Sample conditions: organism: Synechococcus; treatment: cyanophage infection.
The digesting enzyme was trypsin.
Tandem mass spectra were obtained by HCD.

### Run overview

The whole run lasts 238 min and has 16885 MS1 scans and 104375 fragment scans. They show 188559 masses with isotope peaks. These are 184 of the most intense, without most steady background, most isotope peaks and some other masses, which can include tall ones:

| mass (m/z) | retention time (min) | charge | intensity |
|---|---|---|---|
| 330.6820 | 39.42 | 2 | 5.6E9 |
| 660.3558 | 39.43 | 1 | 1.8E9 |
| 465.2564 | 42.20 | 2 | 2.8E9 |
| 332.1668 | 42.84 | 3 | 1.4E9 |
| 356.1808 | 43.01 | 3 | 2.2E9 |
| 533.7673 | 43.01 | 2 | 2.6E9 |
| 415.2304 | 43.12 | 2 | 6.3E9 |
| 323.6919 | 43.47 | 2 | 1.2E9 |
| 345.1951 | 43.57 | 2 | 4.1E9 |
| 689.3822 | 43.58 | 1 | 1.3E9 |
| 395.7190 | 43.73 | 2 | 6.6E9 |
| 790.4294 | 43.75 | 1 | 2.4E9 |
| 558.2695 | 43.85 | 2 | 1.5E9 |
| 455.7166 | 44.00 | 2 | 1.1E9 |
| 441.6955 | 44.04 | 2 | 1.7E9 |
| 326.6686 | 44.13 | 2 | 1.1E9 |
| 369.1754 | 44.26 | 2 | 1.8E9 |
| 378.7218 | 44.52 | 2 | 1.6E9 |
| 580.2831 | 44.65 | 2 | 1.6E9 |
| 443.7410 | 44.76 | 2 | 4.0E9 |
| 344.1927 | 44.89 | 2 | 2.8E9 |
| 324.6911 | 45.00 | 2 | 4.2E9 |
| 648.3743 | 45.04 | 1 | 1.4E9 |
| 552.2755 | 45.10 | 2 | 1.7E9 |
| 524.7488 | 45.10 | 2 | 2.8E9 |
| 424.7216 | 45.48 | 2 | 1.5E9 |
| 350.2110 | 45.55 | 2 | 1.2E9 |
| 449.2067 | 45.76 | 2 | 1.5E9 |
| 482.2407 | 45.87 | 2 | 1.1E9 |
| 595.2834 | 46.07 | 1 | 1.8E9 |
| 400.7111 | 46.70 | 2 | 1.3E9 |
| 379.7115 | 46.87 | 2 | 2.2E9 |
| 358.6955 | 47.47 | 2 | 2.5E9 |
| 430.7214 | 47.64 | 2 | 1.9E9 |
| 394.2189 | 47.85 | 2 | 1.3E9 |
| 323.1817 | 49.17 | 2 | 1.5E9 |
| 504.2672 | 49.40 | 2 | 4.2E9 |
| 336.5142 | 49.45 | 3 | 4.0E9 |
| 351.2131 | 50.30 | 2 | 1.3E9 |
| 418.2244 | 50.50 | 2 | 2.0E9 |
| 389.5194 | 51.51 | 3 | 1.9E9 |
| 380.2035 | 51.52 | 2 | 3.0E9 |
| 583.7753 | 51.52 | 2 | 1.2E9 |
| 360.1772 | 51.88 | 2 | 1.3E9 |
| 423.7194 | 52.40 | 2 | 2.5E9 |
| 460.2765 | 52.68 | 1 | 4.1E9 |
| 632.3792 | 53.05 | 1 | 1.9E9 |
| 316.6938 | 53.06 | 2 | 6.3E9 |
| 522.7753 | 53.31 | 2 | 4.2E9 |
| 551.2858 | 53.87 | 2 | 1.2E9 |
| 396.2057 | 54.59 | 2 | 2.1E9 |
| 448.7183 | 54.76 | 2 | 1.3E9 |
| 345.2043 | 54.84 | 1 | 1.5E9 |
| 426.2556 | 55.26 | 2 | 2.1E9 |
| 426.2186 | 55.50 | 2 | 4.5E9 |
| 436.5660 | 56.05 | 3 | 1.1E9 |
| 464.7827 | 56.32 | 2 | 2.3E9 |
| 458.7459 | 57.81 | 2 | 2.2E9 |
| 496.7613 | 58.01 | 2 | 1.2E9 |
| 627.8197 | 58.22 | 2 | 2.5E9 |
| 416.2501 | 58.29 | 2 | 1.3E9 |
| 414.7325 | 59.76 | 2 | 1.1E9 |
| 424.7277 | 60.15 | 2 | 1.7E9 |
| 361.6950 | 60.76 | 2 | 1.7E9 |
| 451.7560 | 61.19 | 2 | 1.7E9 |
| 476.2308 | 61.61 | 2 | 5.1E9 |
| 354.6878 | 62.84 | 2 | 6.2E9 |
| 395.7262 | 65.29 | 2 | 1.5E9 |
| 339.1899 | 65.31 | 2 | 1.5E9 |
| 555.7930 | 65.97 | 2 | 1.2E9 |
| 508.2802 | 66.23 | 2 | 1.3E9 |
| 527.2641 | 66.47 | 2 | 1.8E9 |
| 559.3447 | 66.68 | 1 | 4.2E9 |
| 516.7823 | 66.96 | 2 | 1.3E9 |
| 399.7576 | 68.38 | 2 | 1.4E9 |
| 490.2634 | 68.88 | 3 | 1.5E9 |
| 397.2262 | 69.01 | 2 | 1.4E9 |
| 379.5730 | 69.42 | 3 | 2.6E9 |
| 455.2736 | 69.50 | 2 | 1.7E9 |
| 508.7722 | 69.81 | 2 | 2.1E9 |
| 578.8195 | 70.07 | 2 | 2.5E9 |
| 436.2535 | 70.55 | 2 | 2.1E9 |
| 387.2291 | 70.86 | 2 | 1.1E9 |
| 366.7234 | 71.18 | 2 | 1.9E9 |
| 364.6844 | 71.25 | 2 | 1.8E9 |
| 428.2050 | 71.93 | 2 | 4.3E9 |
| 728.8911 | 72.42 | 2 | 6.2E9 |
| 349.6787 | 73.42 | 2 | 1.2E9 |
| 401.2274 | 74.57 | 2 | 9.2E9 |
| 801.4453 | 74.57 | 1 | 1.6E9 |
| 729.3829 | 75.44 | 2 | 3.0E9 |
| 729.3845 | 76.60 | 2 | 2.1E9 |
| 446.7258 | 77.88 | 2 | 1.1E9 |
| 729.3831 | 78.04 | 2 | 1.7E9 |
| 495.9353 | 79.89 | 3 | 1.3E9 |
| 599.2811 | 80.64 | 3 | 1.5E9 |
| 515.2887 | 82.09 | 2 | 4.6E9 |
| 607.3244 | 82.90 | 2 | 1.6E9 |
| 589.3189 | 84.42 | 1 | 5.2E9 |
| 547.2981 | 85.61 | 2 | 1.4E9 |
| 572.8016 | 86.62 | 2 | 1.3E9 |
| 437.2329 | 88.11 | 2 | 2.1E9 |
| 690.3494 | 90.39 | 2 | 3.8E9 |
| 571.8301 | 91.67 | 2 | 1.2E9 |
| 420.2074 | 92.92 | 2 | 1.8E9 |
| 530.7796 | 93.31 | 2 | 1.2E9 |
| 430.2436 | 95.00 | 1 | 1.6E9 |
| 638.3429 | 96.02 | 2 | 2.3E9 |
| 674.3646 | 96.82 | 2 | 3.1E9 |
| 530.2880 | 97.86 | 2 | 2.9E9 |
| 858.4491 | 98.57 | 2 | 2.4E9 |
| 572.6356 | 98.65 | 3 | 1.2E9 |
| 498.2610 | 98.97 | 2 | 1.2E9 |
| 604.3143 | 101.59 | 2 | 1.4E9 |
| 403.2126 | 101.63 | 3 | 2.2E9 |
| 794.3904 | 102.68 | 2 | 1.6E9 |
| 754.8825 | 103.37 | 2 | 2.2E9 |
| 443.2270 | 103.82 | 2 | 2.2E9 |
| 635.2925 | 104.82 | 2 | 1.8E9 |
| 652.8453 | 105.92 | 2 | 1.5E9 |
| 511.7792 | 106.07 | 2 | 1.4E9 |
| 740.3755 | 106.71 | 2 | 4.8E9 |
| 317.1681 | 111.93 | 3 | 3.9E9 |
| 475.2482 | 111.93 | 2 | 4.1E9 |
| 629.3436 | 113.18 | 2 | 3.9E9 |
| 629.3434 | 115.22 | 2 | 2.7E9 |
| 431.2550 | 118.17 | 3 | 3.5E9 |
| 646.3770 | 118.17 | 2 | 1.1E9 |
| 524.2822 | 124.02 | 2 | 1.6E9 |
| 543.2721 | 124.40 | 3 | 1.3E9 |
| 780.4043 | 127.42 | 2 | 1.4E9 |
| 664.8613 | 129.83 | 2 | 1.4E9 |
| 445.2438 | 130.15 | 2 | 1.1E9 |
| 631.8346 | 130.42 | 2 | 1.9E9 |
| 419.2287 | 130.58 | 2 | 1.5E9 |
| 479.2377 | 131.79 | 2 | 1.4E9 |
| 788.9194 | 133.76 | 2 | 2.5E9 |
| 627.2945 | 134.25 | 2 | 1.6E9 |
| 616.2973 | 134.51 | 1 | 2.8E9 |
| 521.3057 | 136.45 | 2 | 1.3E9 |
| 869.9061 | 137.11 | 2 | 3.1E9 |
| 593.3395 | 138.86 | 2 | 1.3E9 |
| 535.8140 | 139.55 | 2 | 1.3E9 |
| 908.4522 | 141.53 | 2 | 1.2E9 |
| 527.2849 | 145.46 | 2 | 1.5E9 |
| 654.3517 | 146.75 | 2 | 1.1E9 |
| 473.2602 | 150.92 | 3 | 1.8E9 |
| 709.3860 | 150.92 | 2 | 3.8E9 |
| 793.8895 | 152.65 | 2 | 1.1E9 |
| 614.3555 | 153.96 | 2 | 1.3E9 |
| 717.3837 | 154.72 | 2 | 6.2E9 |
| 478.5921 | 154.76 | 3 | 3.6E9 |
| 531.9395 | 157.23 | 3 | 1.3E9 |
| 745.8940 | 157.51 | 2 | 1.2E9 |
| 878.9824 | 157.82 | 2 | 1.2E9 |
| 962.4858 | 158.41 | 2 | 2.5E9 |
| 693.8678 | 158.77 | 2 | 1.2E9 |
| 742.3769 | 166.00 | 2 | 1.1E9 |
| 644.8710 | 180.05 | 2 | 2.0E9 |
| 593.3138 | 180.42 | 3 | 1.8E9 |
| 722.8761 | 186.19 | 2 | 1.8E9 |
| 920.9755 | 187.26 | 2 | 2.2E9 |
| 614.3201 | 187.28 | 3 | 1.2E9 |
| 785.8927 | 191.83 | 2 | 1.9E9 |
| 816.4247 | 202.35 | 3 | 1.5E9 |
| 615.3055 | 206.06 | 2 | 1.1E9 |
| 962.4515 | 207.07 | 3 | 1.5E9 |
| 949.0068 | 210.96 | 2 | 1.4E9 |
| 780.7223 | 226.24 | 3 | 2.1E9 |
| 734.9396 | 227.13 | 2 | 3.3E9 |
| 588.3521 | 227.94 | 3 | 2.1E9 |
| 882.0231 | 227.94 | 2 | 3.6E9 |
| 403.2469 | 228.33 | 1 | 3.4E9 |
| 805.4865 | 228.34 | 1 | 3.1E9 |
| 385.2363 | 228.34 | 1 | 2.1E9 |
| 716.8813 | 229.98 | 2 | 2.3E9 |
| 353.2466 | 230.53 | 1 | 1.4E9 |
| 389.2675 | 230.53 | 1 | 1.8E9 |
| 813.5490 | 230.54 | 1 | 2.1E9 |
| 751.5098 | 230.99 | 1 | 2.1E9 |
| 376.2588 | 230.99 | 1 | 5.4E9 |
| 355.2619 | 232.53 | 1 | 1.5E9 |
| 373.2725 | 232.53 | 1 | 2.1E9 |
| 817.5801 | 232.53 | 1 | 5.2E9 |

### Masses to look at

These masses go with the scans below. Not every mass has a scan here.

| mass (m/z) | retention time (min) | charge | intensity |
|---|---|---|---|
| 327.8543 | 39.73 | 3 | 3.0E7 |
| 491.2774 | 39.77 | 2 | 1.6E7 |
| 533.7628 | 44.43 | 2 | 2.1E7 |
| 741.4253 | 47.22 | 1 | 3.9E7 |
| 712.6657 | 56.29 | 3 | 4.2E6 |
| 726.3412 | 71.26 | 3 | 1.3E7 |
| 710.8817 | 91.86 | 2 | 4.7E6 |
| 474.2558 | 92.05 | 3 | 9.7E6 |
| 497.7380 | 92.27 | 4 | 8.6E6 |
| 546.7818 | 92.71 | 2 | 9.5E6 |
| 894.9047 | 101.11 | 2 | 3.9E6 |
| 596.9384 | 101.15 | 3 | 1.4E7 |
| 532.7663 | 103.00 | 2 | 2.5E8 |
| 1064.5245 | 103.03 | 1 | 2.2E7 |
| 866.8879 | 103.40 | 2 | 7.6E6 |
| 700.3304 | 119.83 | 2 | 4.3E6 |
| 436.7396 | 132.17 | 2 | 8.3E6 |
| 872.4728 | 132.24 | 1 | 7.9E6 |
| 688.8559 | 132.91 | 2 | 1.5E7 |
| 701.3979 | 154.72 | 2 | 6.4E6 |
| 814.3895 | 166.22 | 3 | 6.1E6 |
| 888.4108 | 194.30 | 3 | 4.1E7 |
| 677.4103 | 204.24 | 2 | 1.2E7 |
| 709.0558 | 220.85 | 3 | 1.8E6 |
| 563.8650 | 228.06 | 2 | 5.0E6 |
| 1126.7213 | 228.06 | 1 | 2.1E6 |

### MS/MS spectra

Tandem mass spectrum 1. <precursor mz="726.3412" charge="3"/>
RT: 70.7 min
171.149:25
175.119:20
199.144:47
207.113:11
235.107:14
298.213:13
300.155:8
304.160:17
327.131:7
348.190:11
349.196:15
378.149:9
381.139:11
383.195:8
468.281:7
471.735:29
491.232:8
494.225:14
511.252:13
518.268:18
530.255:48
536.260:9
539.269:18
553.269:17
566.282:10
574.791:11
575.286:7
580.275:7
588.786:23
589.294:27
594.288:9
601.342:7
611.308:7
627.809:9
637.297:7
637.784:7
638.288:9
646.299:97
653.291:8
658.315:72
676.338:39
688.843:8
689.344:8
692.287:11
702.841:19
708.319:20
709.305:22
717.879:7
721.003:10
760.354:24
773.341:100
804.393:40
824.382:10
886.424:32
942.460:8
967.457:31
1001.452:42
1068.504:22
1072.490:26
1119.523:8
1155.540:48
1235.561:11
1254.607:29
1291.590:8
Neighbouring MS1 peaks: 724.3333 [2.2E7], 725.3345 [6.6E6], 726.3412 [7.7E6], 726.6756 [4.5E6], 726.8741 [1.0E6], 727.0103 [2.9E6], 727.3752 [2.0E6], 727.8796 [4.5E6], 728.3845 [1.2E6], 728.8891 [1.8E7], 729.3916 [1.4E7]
Ion assignments: 175.12 = y1 +R; 304.16 = y2 +E; 530.26 = y4 +PE; 658.32 = y6 +GA; 773.34 = y7 +D; 886.42 = y8 +I; 1001.45 = y9 +D; 1072.49 = y10 +A; 1235.56 = y11 +Y; 942.46 = b8; 471.74 = b8++; 553.27 = b9++ +Y; 588.79 = b10++ +A; 1291.59 = b11 +D; 646.30 = b11++; 702.84 = b12++ +I; 760.35 = b13++ +D; 824.38 = b15++ +GA; 580.28 = b10-NH3++; 637.30 = b11-H2O++; 637.78 = b11-NH3++; 207.11 = internal YA-CO; 235.11 = internal YA; 300.16 = internal ADI; 638.29 = b11-NH3++ isotope
Call: [+57.0215]-KGQAEKQDYADIDGAPEER
Reliability: less likely, 35%
Other contenders: K[+57.0215]GQAEKQDYADIDGAPEER (less likely, 20%); KGQAEK[+57.0215]QDYADIDGAPEER (less likely, 10%); something else (less likely, 35%)
The doubt is over which residue is modified.

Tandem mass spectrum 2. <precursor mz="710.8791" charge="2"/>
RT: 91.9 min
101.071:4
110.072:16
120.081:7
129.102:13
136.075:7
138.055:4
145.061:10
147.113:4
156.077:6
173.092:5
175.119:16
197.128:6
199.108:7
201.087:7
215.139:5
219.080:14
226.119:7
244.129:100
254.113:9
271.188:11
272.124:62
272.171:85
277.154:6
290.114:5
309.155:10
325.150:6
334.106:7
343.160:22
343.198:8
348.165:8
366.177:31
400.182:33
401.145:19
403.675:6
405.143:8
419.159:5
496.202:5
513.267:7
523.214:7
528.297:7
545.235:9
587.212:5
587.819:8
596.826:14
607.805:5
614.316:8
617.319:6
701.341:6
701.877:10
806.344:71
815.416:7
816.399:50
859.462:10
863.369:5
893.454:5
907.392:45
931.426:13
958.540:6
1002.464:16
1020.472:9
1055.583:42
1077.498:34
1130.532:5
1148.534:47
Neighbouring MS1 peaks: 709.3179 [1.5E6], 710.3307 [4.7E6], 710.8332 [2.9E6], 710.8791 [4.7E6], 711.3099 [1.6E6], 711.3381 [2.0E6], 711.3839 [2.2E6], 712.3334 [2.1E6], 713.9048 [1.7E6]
Ion assignments: 175.12 = y1 +R; 859.46 = y8; 958.54 = y9 +V; 1055.58 = y10 +P; 528.30 = y10++; 596.83 = y11++ +H; 366.18 = b3 +LDH; 587.82 = y11-H2O++; 348.17 = b3-H2O; 701.88 = precursor-H2O++; 101.07 = imm. Q; 110.07 = imm. H
Call: LDHPVSLQVEAGR
Reliability: highly likely, 90%
Likely interfering peptide: EAAM[+15.9949]ADPANFDPR, charge 2, m/z 710.81; its peaks: 201.09 = b2; 272.12 = b3; 272.17 = y2; 419.16 = b4; 816.40 = y7; 931.43 = y8; 1002.46 = y9

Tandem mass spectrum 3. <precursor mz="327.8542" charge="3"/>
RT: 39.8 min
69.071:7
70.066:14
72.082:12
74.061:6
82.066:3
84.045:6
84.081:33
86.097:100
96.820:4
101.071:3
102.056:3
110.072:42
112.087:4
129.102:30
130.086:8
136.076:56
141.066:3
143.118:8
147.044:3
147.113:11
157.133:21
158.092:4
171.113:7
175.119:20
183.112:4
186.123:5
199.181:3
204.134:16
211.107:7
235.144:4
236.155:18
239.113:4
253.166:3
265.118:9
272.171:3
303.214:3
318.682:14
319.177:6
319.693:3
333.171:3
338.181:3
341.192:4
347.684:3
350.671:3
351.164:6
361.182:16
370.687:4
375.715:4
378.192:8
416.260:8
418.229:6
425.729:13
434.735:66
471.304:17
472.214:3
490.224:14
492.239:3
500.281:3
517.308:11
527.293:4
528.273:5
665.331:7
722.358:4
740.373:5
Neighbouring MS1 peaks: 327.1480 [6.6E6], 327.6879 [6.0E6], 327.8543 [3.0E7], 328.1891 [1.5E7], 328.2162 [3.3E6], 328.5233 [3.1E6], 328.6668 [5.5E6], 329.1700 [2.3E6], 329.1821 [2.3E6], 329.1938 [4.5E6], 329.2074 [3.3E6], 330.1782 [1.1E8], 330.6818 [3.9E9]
Ion assignments: 147.11 = y1 +K; 74.06 = y1++; 204.13 = y2 +G; 341.19 = y3 +H; 378.19 = y6++ +REE; 434.74 = y7++ +L; 418.23 = b7++; 129.10 = y1-H2O; 130.09 = y1-NH3; 186.12 = y2-H2O; 425.73 = y7-H2O++; 199.18 = a2; 84.05 = imm. E-H2O; 84.08 = imm. K-NH3; 86.10 = imm. L/I; 102.06 = imm. E; 110.07 = imm. H; 112.09 = imm. R-NH3
Call: ILREEHGK
Reliability: almost certain, 99%

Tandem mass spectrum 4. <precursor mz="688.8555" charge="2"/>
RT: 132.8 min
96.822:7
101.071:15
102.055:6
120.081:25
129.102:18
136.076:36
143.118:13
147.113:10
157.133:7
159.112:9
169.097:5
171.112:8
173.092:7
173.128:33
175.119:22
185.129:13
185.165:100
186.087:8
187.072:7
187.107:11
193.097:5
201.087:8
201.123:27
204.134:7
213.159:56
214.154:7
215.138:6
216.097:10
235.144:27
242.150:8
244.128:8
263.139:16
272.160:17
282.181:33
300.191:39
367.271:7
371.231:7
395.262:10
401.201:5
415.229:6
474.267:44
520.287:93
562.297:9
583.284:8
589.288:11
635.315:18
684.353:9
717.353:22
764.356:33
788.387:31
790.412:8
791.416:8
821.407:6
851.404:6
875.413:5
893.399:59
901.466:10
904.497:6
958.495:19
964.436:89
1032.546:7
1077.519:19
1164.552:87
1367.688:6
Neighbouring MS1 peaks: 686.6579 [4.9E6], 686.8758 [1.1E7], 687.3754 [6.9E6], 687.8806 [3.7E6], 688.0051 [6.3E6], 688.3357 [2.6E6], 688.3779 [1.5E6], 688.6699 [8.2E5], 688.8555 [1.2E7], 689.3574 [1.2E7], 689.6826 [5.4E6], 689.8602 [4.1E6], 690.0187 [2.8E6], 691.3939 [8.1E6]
Ion assignments: 175.12 = y1 +R; 520.29 = y4 +PTF; 635.32 = y5 +D; 764.36 = y6 +E; 893.40 = y7 +E; 964.44 = y8 +A; 1077.52 = y9 +L; 1164.55 = y10 +S; 213.16 = b2 +LV; 300.19 = b3 +S; 282.18 = b3-H2O; 395.26 = b4-H2O; 185.17 = a2; 157.13 = internal LA-CO; 159.11 = internal VS-CO; 169.10 = internal VS-H2O; 173.09 = internal AE-CO; 173.13 = internal SL-CO; 185.13 = internal LA; 187.11 = internal VS; 201.09 = internal AE; 201.12 = internal SL; 272.16 = internal SLA; 371.23 = internal VSLA; 401.20 = internal SLAE; 102.06 = imm. E; 120.08 = imm. F
Call: LVSLAEEDPTFR
Reliability: almost certain, 99%

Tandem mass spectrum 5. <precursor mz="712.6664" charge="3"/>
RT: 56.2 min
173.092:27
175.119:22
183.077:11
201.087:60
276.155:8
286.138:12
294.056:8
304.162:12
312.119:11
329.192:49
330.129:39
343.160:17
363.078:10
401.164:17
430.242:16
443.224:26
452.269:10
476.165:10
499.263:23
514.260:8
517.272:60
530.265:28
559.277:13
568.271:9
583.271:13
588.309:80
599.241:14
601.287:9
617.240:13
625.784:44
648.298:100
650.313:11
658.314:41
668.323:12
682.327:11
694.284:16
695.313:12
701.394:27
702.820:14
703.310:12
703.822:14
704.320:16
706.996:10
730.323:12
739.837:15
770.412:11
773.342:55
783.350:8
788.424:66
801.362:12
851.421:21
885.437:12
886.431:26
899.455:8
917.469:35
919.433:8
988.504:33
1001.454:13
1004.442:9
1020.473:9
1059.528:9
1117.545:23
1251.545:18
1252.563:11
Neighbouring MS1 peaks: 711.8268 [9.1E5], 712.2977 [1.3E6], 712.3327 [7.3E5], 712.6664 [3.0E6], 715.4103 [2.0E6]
Ion assignments: nothing assigned
Call: no reliable match

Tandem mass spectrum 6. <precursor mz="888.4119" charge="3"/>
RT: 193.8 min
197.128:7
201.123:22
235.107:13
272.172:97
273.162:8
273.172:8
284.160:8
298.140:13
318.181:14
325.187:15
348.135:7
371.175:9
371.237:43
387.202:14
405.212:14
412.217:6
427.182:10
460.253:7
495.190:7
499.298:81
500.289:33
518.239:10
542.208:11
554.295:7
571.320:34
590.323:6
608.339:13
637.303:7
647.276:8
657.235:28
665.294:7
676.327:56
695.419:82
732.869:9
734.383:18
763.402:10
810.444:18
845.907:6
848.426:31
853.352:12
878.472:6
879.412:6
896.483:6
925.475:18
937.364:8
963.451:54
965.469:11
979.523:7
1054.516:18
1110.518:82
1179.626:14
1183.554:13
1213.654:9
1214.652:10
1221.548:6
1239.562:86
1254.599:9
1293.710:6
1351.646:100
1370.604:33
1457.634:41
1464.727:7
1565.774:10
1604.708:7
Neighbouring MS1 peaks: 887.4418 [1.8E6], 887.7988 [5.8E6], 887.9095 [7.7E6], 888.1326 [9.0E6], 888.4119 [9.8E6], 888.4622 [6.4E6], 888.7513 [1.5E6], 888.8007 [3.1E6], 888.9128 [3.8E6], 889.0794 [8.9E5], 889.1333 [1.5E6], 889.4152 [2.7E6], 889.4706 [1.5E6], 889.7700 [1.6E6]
Ion assignments: nothing assigned
Call: no peptide assigned
Several fragments fit a peptide of similar m/z: GIFSMEFDNYAEVPR, charge 2, m/z 887.91; its peaks: 272.17 = y2; 318.18 = b3; 405.21 = b4; 571.32 = y5; 665.29 = b6; 734.38 = y6; 848.43 = y7; 963.45 = y8; 1110.52 = y9; 1239.56 = y10; 1370.60 = y11; 1457.63 = y12; 1604.71 = y13

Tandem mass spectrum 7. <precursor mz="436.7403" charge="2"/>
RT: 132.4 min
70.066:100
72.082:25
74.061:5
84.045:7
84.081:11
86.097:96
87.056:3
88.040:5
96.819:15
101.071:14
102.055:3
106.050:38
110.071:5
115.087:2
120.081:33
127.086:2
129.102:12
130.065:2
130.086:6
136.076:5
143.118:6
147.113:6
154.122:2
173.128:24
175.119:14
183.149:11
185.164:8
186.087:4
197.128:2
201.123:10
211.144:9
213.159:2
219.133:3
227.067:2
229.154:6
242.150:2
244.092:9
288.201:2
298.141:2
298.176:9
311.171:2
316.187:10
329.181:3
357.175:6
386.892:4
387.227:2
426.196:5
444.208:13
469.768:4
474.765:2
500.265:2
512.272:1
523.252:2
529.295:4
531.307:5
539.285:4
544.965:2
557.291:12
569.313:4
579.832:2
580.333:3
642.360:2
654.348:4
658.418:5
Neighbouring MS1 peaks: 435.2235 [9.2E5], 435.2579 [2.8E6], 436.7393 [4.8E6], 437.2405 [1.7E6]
Ion assignments: 106.05 = y1 +S; 219.13 = y2 +L; 316.19 = y3 +P; 201.12 = b2 +SL; 329.18 = b3 +Q; 444.21 = b4 +D; 557.29 = b5 +L; 654.35 = b6 +P; 88.04 = y1-H2O; 298.18 = y3-H2O; 311.17 = b3-H2O; 426.20 = b4-H2O; 539.29 = b5-H2O; 173.13 = a2; 529.30 = a5; 183.15 = internal LP-CO; 211.14 = internal LP; 242.15 = internal LQ; 244.09 = internal QD; 357.18 = internal LQD; 70.07 = imm. P; 84.05 = imm. Q-NH3; 86.10 = imm. L/I; 101.07 = imm. Q
Call: SLQDLPLS
Reliability: almost certain, 99%

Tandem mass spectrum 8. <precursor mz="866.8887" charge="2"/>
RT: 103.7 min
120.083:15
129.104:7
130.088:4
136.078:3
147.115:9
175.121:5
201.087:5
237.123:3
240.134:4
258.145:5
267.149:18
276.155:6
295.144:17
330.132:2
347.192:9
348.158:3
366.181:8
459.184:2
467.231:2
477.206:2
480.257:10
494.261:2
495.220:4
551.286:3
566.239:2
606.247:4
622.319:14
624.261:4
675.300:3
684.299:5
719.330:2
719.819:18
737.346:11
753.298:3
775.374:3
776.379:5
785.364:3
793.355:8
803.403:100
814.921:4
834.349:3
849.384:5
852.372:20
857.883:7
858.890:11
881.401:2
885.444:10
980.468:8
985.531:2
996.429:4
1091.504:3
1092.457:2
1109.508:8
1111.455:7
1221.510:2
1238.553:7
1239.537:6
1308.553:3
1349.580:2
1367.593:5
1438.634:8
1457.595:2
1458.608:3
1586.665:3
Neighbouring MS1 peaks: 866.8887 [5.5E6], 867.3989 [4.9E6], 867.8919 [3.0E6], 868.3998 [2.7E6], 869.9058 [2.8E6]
Ion assignments: 147.12 = y1 +K; 276.16 = y2 +E; 347.19 = y3 +A; 494.26 = y4 +F; 551.29 = y5 +G; 622.32 = y6 +A; 737.35 = y7 +D; 852.37 = y8 +N[+0.9840]; 980.47 = y9 +K; 1109.51 = y10 +E; 1238.55 = y11 +E; 1367.59 = y12 +E; 684.30 = y12++; 1438.63 = y13 +A; 719.82 = y13++; 793.36 = y14++ +F; 295.14 = b2 +FF; 366.18 = b3 +A; 495.22 = b4 +E; 624.26 = b5 +E; 881.40 = b7 +EK; 996.43 = b8 +N[+0.9840]; 1111.46 = b9 +D; 1586.67 = b14; 130.09 = y1-NH3; 258.15 = y2-H2O; 719.33 = y7-H2O; 1091.50 = y10-H2O; 1349.58 = y12-H2O; 675.30 = y12-H2O++; 1221.51 = b11-H2O; 267.15 = a2; 467.23 = a4; 857.88 = precursor-H2O++; 201.09 = internal AE; 348.16 = internal FAE; 120.08 = imm. F
Call: FFAEEEKN[+0.9840]DAGFAEK
Reliability: almost certain, 99%

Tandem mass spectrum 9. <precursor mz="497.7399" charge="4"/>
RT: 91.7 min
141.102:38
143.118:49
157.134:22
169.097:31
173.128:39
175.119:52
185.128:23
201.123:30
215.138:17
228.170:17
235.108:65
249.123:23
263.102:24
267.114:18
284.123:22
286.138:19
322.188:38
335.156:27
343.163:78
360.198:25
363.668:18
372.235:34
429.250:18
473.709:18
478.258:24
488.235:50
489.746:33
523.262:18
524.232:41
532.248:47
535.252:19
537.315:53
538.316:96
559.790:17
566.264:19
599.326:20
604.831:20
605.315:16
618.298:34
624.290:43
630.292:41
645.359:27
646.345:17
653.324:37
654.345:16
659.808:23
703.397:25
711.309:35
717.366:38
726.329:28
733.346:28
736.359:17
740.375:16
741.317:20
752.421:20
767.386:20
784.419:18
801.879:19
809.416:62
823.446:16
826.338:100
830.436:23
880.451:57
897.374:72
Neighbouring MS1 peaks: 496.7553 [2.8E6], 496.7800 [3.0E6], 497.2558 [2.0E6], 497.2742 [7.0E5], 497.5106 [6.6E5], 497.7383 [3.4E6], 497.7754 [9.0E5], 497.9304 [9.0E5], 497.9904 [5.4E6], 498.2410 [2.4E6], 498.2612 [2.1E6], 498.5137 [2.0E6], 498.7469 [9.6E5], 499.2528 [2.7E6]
Ion assignments: 175.12 = y1 +R; 360.20 = y3 +QG; 532.25 = y5 +GD; 335.16 = y6++ +H; 726.33 = y7 +G; 363.67 = y7++; 473.71 = y9++ +GY; 524.23 = y10++ +T; 624.29 = y12++ +SL; 659.81 = y13++ +A; 733.35 = y14++ +F; 801.88 = y15++ +H; 630.29 = y18+++ +GTQ; 523.26 = b5
Call: VGTQHFASLTGYGHGDQGR
Reliability: almost certain, 99%

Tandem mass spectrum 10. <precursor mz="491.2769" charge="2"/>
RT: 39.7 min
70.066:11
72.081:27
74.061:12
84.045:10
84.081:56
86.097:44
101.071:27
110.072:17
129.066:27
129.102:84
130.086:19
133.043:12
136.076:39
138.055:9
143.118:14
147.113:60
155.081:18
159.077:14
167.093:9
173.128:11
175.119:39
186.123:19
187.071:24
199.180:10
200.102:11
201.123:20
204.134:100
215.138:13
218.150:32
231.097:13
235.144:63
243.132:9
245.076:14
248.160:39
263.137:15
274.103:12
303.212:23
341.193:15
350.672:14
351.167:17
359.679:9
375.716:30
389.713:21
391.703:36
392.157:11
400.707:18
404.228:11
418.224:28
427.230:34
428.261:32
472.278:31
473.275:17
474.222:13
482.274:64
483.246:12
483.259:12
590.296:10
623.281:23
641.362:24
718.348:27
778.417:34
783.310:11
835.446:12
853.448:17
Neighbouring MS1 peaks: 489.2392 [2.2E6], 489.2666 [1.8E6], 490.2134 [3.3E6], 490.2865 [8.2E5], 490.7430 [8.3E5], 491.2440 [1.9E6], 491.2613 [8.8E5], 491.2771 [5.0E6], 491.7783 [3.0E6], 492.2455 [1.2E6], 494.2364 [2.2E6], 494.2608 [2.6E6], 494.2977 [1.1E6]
The same neutral mass as scan 3, in a different charge state and at about the same time. Recurring here: scan 3's b7++, y1, y2 and y3.
Ion assignments: 147.11 = y1 +K; 204.13 = y2 +G; 341.19 = y3 +H; 641.36 = b5; 778.42 = b6 +H; 389.71 = b6++; 835.45 = b7 +G; 418.22 = b7++; 129.10 = y1-H2O; 130.09 = y1-NH3; 186.12 = y2-H2O; 199.18 = a2; 482.27 = precursor-H2O++; 84.05 = imm. E-H2O; 84.08 = imm. K-NH3; 86.10 = imm. L/I; 110.07 = imm. H
Call: ILREEHGK
Reliability: highly likely, 90%

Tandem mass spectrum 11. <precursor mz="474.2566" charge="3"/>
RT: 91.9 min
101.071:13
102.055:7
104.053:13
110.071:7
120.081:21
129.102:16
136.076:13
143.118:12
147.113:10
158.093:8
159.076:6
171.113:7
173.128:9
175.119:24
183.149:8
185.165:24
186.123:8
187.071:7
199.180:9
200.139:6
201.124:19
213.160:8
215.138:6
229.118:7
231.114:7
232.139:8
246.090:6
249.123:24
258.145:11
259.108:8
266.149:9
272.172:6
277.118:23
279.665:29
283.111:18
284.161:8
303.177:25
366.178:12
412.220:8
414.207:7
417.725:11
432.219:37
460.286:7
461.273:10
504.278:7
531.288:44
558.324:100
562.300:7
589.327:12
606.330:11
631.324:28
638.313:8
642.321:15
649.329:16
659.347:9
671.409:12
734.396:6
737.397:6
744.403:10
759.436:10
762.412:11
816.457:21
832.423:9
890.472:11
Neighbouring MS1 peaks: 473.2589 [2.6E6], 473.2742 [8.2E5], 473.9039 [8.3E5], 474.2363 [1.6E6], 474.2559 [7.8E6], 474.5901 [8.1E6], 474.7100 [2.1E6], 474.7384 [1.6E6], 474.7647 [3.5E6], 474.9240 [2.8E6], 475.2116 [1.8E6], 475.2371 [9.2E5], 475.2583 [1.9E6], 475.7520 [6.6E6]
Ion assignments: 175.12 = y1 +R; 232.14 = y2 +G; 303.18 = y3 +A; 432.22 = y4 +E; 531.29 = y5 +V; 266.15 = y5++; 659.35 = y6 +Q; 229.12 = b2 +LD; 366.18 = b3 +H; 562.30 = b5 +PV; 649.33 = b6 +S; 762.41 = b7 +L; 890.47 = b8 +Q; 158.09 = y1-NH3; 414.21 = y4-H2O; 642.32 = y6-NH3; 631.32 = b6-H2O; 744.40 = b7-H2O; 201.12 = a2; 284.16 = internal PVS; 101.07 = imm. Q; 102.06 = imm. E; 110.07 = imm. H
Call: LDHPVSLQVEAGR
Reliability: almost certain, 99%
Likely interfering peptide: MGGLETAIR, charge 2, m/z 474.25; its peaks: 246.09 = b3; 460.29 = y4; 589.33 = y5; 759.44 = y7; 816.46 = y8

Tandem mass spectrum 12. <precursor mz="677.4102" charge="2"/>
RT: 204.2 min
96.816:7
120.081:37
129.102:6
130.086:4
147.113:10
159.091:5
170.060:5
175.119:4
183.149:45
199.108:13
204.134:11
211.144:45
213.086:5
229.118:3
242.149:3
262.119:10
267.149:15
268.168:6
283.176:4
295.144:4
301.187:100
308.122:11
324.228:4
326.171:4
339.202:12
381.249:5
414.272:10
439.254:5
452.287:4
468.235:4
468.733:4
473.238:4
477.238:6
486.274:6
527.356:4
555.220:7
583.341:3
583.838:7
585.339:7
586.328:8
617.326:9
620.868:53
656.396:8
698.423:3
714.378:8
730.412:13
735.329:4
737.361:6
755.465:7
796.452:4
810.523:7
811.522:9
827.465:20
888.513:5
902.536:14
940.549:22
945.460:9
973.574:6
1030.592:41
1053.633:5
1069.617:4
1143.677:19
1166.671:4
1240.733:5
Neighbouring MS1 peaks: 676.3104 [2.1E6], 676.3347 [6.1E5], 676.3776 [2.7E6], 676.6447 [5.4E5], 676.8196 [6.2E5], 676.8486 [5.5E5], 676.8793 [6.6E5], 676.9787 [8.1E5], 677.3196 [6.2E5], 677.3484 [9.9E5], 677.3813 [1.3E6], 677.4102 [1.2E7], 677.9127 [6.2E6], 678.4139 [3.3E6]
Ion assignments: 147.11 = y1 +K; 204.13 = y2 +G; 301.19 = y3 +P; 414.27 = y4 +L; 527.36 = y5 +I; 656.40 = y6 +E; 755.47 = y7 +V; 902.54 = y8 +F; 973.57 = y9 +A; 1030.59 = y10 +G; 1143.68 = y11 +I; 1240.73 = y12 +P; 620.87 = y12++; 211.14 = b2 +IP; 324.23 = b3 +I; 381.25 = b4 +G; 452.29 = b5 +A; 698.42 = b7 +FV; 827.47 = b8 +E; 940.55 = b9 +I; 1053.63 = b10 +L; 129.10 = y1-H2O; 130.09 = y1-NH3; 283.18 = y3-H2O; 183.15 = a2; 229.12 = internal VE; 242.15 = internal IGA; 268.17 = internal PIG; 339.20 = internal PIGA; 486.27 = internal PIGAF; 585.34 = internal PIGAFV; 120.08 = imm. F
Call: IPIGAFVEILPGK
Reliability: almost certain, 99%

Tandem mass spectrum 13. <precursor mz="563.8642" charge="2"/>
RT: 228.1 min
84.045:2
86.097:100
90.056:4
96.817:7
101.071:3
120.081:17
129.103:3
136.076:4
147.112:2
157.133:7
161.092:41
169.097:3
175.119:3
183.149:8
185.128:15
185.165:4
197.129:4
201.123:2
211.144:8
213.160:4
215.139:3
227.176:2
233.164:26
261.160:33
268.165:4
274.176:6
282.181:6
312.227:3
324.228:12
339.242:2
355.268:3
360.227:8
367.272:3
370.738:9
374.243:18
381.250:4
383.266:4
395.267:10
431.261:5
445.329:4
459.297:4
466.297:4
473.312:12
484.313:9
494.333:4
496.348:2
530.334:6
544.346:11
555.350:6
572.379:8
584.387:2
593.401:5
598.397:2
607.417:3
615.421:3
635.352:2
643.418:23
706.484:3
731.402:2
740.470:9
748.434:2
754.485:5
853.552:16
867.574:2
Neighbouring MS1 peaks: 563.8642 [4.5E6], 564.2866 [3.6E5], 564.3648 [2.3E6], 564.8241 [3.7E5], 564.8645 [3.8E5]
Ion assignments: 90.06 = y1 +A; 161.09 = y2 +A; 274.18 = y3 +L; 484.31 = y5 +PI; 555.35 = y6 +A; 261.16 = b2 +LF; 374.24 = b3 +L; 473.31 = b4 +V; 572.38 = b5 +V; 643.42 = b6 +A; 740.47 = b7 +P; 853.55 = b8 +I; 233.16 = a2; 615.42 = a6; 157.13 = internal LA-CO; 169.10 = internal AP; 183.15 = internal PI-CO; 185.13 = internal LA; 185.17 = internal LV-CO; 211.14 = internal PI; 213.16 = internal LV; 227.18 = internal IL; 268.17 = internal VAP; 282.18 = internal API; 312.23 = internal LVV; 324.23 = internal PIL; 360.23 = internal FLV; 381.25 = internal VAPI; 383.27 = internal LVVA; 395.27 = internal APIL; 459.30 = internal FLVV; 86.10 = imm. L/I; 120.08 = imm. F
Call: LFLVVAPILAA
Reliability: almost certain, 99%

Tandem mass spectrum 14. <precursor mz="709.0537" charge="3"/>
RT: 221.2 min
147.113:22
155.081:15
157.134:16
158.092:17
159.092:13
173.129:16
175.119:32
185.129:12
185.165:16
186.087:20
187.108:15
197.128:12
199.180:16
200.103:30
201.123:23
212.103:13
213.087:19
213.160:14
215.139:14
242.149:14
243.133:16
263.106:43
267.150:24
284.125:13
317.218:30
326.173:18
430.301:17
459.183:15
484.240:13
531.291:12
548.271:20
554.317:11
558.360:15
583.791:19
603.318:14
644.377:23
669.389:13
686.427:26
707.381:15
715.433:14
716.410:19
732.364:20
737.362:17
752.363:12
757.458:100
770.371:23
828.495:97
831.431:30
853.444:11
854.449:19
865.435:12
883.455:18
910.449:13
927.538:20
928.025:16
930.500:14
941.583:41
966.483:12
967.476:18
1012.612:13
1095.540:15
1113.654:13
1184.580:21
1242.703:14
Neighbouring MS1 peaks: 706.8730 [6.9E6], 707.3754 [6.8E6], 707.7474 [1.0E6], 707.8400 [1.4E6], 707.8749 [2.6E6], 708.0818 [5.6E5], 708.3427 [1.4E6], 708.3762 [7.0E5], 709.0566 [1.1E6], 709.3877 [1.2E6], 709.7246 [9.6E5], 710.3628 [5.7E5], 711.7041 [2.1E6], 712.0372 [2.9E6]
Ion assignments: 147.11 = y1 +K; 317.22 = y3 +GL; 430.30 = y4 +L; 558.36 = y5 +Q; 686.43 = y6 +Q; 757.46 = y7 +A; 828.50 = y8 +A; 941.58 = y9 +L; 1012.61 = y10 +A; 1113.65 = y11 +T; 1242.70 = y12 +E; 200.10 = b3 +GAA; 459.18 = b6 +GSD; 770.37 = b9 +PTL; 883.46 = b10 +L; 1184.58 = b13 +ETA; 669.39 = y6-NH3; 752.36 = b9-H2O; 865.44 = b10-H2O; 1095.54 = b12-H2O; 157.13 = internal AL-CO; 185.13 = internal AL; 197.13 = internal TL-H2O; 213.09 = internal DP; 215.14 = internal TL; 242.15 = internal QL; 243.13 = internal LE; 554.32 = internal PTLLE
Call: GAAGSDPTLLETALAAQQLGLK
Reliability: almost certain, 99%

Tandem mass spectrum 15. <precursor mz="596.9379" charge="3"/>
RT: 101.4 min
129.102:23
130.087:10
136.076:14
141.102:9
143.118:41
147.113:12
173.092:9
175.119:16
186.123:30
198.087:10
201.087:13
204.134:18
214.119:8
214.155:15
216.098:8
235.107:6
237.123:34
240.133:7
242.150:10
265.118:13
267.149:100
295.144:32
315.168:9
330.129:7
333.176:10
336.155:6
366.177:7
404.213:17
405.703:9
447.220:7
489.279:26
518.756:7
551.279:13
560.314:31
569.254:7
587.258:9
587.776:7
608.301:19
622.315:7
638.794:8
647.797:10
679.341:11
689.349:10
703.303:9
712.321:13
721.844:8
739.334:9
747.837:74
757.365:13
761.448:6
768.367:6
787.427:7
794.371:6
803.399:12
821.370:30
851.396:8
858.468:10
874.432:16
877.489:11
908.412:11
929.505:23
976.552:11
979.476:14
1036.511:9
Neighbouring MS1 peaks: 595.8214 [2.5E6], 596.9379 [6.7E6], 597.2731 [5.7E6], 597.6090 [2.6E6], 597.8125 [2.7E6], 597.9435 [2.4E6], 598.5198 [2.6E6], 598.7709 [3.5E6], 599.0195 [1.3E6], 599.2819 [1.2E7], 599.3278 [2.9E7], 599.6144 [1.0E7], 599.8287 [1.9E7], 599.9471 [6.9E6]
Against scan 8, the neutral mass is about 56.03 Da heavier. Shared peaks include scan 8's b2, b3 and y1. Moved by the same mass, divided by the ion's charge: scan 8's y8 to 908.41, y9 to 1036.51, y12++ to 712.32, y13++ to 747.84, y14++ to 821.37.
Ion assignments: 147.11 = y1 +K; 333.18 = y2 +E[+57.0215]; 404.21 = y3 +A; 551.28 = y4 +F; 608.30 = y5 +G; 679.34 = y6 +A; 794.37 = y7 +D; 908.41 = y8 +N; 1036.51 = y9 +K; 518.76 = y9++; 647.80 = y11++ +EE; 712.32 = y12++ +E; 747.84 = y13++ +A; 821.37 = y14++ +F; 295.14 = b2 +FF; 366.18 = b3 +A; 129.10 = y1-H2O; 130.09 = y1-NH3; 315.17 = y2-H2O; 638.79 = y11-H2O++; 739.33 = y13-NH3++; 267.15 = a2; 173.09 = internal AE-CO; 201.09 = internal AE; 330.13 = internal AEE
Call: FFAEEEKNDAGFAE[+57.0215]K
Reliability: more likely than not, 75%
Other contenders: something else (less likely, 25%)

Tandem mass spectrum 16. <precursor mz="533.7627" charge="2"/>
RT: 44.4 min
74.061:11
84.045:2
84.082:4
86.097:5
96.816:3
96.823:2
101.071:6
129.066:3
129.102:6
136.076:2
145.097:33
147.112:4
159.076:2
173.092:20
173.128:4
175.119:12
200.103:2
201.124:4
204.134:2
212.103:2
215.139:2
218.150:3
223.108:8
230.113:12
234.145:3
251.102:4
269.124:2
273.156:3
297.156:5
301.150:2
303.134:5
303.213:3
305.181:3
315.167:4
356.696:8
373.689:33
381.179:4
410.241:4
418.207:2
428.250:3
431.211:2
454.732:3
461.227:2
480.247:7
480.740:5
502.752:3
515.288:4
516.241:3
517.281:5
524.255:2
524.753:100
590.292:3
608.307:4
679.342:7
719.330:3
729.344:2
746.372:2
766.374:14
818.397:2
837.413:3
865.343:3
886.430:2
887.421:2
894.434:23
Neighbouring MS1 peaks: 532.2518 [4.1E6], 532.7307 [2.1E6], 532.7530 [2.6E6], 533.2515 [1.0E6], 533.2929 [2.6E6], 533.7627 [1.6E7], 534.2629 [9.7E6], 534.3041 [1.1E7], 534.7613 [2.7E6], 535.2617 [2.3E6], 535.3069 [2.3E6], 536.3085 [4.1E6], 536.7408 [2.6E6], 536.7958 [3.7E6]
Ion assignments: 147.11 = y1 +K; 218.15 = y2 +A; 381.18 = y3 +M[+31.9898]; 480.25 = y4 +V; 608.31 = y5 +Q; 679.34 = y6 +A; 766.37 = y7 +S; 837.41 = y8 +A; 894.43 = y9 +G; 173.09 = b2 +TA; 230.11 = b3 +G; 301.15 = b4 +A; 129.10 = y1-H2O; 201.12 = y2-NH3; 212.10 = b3-H2O; 74.06 = a1; 145.10 = a2; 273.16 = a4; 524.75 = precursor-H2O++; 129.07 = internal AG; 159.08 = internal AS; 200.10 = internal AQ; 84.05 = imm. Q-NH3; 84.08 = imm. K-NH3; 101.07 = imm. Q
Call: TAGASAQVM[+31.9898]AK
Reliability: highly likely, 90%

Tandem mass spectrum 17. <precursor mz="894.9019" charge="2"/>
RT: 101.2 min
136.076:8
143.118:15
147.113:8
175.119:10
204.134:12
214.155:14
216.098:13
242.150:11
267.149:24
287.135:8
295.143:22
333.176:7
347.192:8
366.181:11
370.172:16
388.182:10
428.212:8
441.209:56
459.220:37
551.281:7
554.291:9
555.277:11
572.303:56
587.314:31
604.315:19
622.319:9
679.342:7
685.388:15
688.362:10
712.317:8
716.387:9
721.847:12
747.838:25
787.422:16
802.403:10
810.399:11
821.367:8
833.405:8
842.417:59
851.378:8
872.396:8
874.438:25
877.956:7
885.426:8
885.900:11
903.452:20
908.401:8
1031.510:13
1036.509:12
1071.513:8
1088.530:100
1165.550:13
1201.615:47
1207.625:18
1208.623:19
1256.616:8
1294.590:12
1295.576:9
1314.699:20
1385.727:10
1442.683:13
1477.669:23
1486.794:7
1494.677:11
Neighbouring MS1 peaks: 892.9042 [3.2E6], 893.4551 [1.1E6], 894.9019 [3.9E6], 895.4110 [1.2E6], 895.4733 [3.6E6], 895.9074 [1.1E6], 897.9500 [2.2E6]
Ion assignments: 147.11 = y1 +K; 347.19 = y3 +AE; 551.28 = y5 +GF; 622.32 = y6 +A; 1036.51 = y9 +K[+57.0215]ND; 1165.55 = y10 +E; 1294.59 = y11 +E; 712.32 = y12++ +E; 1494.68 = y13 +A; 747.84 = y13++; 821.37 = y14++ +F; 295.14 = b2 +FF; 366.18 = b3 +A; 604.32 = y6-H2O; 267.15 = a2; 885.90 = precursor-H2O++
Call: FFAEEEK[+57.0215]NDAGFAEK
Reliability: about even, 40%
Other contenders: FFAEEEKND[+57.0215]AGFAEK (less likely, 20%); FFAEEEKNDAGFAE[+57.0215]K (less likely, 10%); something else (less likely, 30%)
The doubt is over which residue is modified.

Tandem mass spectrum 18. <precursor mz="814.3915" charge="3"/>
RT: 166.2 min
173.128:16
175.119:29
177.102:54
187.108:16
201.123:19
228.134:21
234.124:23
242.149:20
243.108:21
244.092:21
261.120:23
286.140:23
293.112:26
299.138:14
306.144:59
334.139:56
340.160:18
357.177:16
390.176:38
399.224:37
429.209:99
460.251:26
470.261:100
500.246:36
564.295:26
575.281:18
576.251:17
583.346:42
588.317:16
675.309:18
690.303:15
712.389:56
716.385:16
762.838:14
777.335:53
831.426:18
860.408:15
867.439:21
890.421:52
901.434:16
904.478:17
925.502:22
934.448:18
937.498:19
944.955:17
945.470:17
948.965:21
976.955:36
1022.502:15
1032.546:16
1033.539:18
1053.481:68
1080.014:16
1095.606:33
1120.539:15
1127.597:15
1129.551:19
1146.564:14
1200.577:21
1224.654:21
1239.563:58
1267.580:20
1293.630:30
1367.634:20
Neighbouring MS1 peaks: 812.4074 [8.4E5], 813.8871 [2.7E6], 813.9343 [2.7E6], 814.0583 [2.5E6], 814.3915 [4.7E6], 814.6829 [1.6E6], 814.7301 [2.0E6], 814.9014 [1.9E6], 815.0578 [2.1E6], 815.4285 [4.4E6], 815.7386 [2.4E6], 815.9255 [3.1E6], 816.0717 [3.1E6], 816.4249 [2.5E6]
Ion assignments: 175.12 = y1 +R; 588.32 = y5; 564.30 = y10++; 976.96 = y17++; 1120.54 = y20++ +SSI; 201.12 = b2 +IS; 944.96 = y17-CH4SO++; 357.18 = b4-H2O; 470.26 = b5-H2O; 934.45 = b9-CH4SO; 173.13 = a2
Call: ISSSISFM[+15.9949]ESIDPVDLDGAERR as its M+1 isotope
Reliability: about even, 60%
Other contenders: something else (about even, 40%)

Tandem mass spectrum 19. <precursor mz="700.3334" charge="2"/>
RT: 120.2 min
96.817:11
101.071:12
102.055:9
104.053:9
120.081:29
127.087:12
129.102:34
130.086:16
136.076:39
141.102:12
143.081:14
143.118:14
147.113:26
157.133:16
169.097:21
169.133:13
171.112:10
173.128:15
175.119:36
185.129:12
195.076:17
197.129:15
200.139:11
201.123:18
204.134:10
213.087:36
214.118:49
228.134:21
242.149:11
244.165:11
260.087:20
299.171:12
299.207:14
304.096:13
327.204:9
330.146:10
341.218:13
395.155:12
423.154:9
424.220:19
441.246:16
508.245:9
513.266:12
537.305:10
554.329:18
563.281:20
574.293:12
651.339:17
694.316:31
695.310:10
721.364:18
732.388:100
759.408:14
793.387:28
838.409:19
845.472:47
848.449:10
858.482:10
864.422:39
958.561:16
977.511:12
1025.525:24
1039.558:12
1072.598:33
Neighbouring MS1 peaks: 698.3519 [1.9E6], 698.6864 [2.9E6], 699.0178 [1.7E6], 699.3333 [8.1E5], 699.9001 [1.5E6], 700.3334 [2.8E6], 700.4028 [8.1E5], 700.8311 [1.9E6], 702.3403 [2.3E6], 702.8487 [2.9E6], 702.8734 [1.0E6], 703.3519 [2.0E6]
Ion assignments: 147.11 = y1 +K; 204.13 = y2 +G; 563.28 = y7; 694.32 = y8 +M; 793.39 = y9 +V; 864.42 = y10 +A; 977.51 = y11 +L; 260.09 = b3 +SGD; 423.15 = b4 +Y; 129.10 = y1-H2O; 130.09 = y1-NH3; 395.16 = a4; 104.05 = imm. M; 136.08 = imm. Y
Call: SGDYLAVMGASGSGK
Reliability: highly likely, 90%

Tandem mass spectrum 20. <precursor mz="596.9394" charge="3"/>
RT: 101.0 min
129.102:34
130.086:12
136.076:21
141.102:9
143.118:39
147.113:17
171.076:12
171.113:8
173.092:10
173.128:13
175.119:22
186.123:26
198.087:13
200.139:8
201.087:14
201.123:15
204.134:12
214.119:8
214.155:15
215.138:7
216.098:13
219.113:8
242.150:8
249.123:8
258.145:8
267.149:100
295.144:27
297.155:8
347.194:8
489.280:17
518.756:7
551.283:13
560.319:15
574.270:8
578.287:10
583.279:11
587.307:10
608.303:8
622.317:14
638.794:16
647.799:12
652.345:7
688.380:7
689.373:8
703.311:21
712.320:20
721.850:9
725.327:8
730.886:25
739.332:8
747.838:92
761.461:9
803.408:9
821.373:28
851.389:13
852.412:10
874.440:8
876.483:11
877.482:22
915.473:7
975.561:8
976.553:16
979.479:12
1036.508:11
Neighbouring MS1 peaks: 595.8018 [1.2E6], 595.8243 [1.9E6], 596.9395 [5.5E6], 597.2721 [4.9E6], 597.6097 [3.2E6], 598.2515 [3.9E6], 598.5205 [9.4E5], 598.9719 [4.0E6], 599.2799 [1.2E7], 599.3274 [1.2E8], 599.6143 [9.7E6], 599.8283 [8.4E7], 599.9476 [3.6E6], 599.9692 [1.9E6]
Against scan 8, this peptide measures about 56.03 Da heavier. Recurring here: scan 8's b2, y1, y3, y5 and y6. Moved by the same mass, divided by the ion's charge: that scan's y9 to 1036.51, y12++ to 712.32, y13++ to 747.84, y14++ to 821.37.
Ion assignments: 147.11 = y1 +K; 347.19 = y3 +AE; 551.28 = y5 +GF; 622.32 = y6 +A; 851.39 = y8 +ND; 1036.51 = y9 +K[+57.0215]; 518.76 = y9++; 583.28 = y10++ +E; 647.80 = y11++ +E; 712.32 = y12++ +E; 747.84 = y13++ +A; 821.37 = y14++ +F; 295.14 = b2 +FF; 129.10 = y1-H2O; 130.09 = y1-NH3; 258.15 = y2-H2O; 574.27 = y10-H2O++; 638.79 = y11-H2O++; 703.31 = y12-H2O++; 739.33 = y13-NH3++; 267.15 = a2; 173.09 = internal AE-CO; 201.09 = internal AE; 219.11 = internal FA
Call: FFAEEEK[+57.0215]NDAGFAEK
Reliability: more likely than not, 70%
Other contenders: something else (less likely, 30%)

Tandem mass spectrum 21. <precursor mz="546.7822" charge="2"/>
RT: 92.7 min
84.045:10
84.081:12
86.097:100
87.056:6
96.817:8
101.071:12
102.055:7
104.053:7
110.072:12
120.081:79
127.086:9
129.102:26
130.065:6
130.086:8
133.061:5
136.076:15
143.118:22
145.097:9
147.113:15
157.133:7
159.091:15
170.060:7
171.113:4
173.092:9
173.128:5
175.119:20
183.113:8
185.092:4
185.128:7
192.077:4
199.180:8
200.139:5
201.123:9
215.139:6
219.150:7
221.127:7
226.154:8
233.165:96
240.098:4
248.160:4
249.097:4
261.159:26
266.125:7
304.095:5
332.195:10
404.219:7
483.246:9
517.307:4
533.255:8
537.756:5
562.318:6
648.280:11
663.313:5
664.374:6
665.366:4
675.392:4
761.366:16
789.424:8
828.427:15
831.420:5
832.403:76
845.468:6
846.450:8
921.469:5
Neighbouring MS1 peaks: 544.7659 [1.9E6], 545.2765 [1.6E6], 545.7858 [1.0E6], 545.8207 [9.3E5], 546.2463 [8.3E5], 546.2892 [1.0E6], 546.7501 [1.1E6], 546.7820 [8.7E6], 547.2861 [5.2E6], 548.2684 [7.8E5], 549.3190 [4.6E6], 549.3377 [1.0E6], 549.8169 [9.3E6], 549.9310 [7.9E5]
Ion assignments: 147.11 = y1 +K; 533.26 = y4 +EQQ[+0.9840]; 648.28 = y5 +D; 761.37 = y6 +L; 832.40 = y7 +A; 261.16 = b2 +FI; 332.20 = b3 +A; 129.10 = y1-H2O; 130.09 = y1-NH3; 233.17 = a2; 157.13 = internal IA-CO; 185.13 = internal IA; 84.05 = imm. E-H2O; 84.08 = imm. K-NH3; 86.10 = imm. L/I; 101.07 = imm. Q; 102.06 = imm. E; 120.08 = imm. F
Call: FIALDEQQ[+0.9840]K
Reliability: more likely than not, 70%
Other contenders: FIALDEQ[+0.9840]QK (less likely, 30%)
The doubt is over which residue is modified.

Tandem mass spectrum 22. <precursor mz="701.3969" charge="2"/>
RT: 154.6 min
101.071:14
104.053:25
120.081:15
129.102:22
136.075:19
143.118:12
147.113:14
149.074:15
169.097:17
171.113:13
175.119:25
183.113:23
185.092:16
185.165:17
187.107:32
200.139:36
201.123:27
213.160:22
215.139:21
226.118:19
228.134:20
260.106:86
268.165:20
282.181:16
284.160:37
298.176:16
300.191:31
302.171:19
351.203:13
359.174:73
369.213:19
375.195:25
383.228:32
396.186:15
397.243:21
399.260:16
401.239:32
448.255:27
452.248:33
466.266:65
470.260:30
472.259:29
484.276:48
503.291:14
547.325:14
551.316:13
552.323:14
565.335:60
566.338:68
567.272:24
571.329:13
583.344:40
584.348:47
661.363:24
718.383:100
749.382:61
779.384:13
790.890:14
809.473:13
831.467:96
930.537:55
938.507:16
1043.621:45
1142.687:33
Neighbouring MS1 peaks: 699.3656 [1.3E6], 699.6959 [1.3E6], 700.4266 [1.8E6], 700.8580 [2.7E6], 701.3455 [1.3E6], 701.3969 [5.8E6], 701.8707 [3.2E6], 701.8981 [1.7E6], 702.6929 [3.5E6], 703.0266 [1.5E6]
Ion assignments: 175.12 = y1 +R; 503.29 = y5; 661.36 = y7 +GT; 718.38 = y8 +G; 831.47 = y9 +L; 930.54 = y10 +V; 1043.62 = y11 +L; 1142.69 = y12 +V; 260.11 = b2 +MQ; 359.17 = b3 +V; 472.26 = b4 +L; 571.33 = b5 +V; 938.51 = b10-H2O; 228.13 = internal LGG; 101.07 = imm. Q; 104.05 = imm. M
Call: MQVLVLGGTGTLGR
Reliability: almost certain, 99%

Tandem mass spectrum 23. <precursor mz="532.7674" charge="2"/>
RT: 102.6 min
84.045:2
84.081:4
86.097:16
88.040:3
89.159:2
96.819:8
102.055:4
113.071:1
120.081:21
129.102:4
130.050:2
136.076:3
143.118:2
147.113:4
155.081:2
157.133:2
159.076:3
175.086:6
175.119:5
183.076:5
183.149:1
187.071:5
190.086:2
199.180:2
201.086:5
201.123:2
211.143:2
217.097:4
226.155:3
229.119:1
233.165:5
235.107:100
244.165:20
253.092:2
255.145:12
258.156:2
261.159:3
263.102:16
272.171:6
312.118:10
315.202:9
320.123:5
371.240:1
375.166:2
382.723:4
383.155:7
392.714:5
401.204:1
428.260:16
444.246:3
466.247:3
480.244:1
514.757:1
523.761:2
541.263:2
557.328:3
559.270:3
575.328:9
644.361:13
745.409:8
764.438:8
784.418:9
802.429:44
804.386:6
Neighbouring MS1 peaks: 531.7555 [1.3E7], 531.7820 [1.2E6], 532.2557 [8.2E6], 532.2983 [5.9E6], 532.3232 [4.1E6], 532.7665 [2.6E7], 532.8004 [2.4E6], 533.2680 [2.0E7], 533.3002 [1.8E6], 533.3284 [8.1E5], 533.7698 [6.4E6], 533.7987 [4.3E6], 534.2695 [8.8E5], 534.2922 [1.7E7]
Ion assignments: 147.11 = y1 +K; 244.17 = y2 +P; 315.20 = y3 +A; 444.25 = y4 +E; 557.33 = y5 +L; 644.36 = y6 +S; 745.41 = y7 +T; 802.43 = y8 +G; 263.10 = b2 +DF; 320.12 = b3 +G; 129.10 = y1-H2O; 226.16 = y2-H2O; 784.42 = y8-H2O; 392.71 = y8-H2O++; 466.25 = y9-H2O++; 88.04 = a1; 235.11 = a2; 523.76 = precursor-H2O++; 159.08 = internal GT; 183.08 = internal EA-H2O; 201.09 = internal EA; 201.12 = internal SL; 401.20 = internal SLEA; 84.05 = imm. E-H2O; 84.08 = imm. K-NH3; 86.10 = imm. L/I; 102.06 = imm. E; 120.08 = imm. F
Call: DFGTSLEAPK
Reliability: almost certain, 99%

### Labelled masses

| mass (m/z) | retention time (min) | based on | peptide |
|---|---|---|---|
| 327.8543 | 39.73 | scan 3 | ILREEHGK |
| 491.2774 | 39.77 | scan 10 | ILREEHGK |
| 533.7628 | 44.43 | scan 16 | TAGASAQVM[+31.9898]AK |
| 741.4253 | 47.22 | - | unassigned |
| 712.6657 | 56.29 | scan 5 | unassigned |
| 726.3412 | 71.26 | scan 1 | [+57.0215]-KGQAEKQDYADIDGAPEER (only a guess) |
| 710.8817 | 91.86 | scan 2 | LDHPVSLQVEAGR |
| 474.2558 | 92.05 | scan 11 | LDHPVSLQVEAGR |
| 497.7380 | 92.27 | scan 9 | VGTQHFASLTGYGHGDQGR |
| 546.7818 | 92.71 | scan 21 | FIALDEQQ[+0.9840]K (site uncertain) |
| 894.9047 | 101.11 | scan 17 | FFAEEEK[+57.0215]NDAGFAEK (only a guess) |
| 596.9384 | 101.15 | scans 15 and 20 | FFAEEEKNDAGFAE[+57.0215]K (uncertain) |
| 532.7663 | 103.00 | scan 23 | DFGTSLEAPK |
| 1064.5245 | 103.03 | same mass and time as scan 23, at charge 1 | DFGTSLEAPK |
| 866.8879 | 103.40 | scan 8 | FFAEEEKN[+0.9840]DAGFAEK |
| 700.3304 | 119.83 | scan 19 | SGDYLAVMGASGSGK |
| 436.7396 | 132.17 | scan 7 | SLQDLPLS |
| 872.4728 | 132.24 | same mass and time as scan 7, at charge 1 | SLQDLPLS |
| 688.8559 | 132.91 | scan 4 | LVSLAEEDPTFR |
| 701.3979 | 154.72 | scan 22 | MQVLVLGGTGTLGR |
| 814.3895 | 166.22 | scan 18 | ISSSISFM[+15.9949]ESIDPVDLDGAERR as its M+1 isotope (uncertain) |
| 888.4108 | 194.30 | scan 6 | unassigned |
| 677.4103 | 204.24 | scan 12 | IPIGAFVEILPGK |
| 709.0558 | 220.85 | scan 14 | GAAGSDPTLLETALAAQQLGLK |
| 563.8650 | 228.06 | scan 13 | LFLVVAPILAA |
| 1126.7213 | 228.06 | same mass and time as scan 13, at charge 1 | LFLVVAPILAA |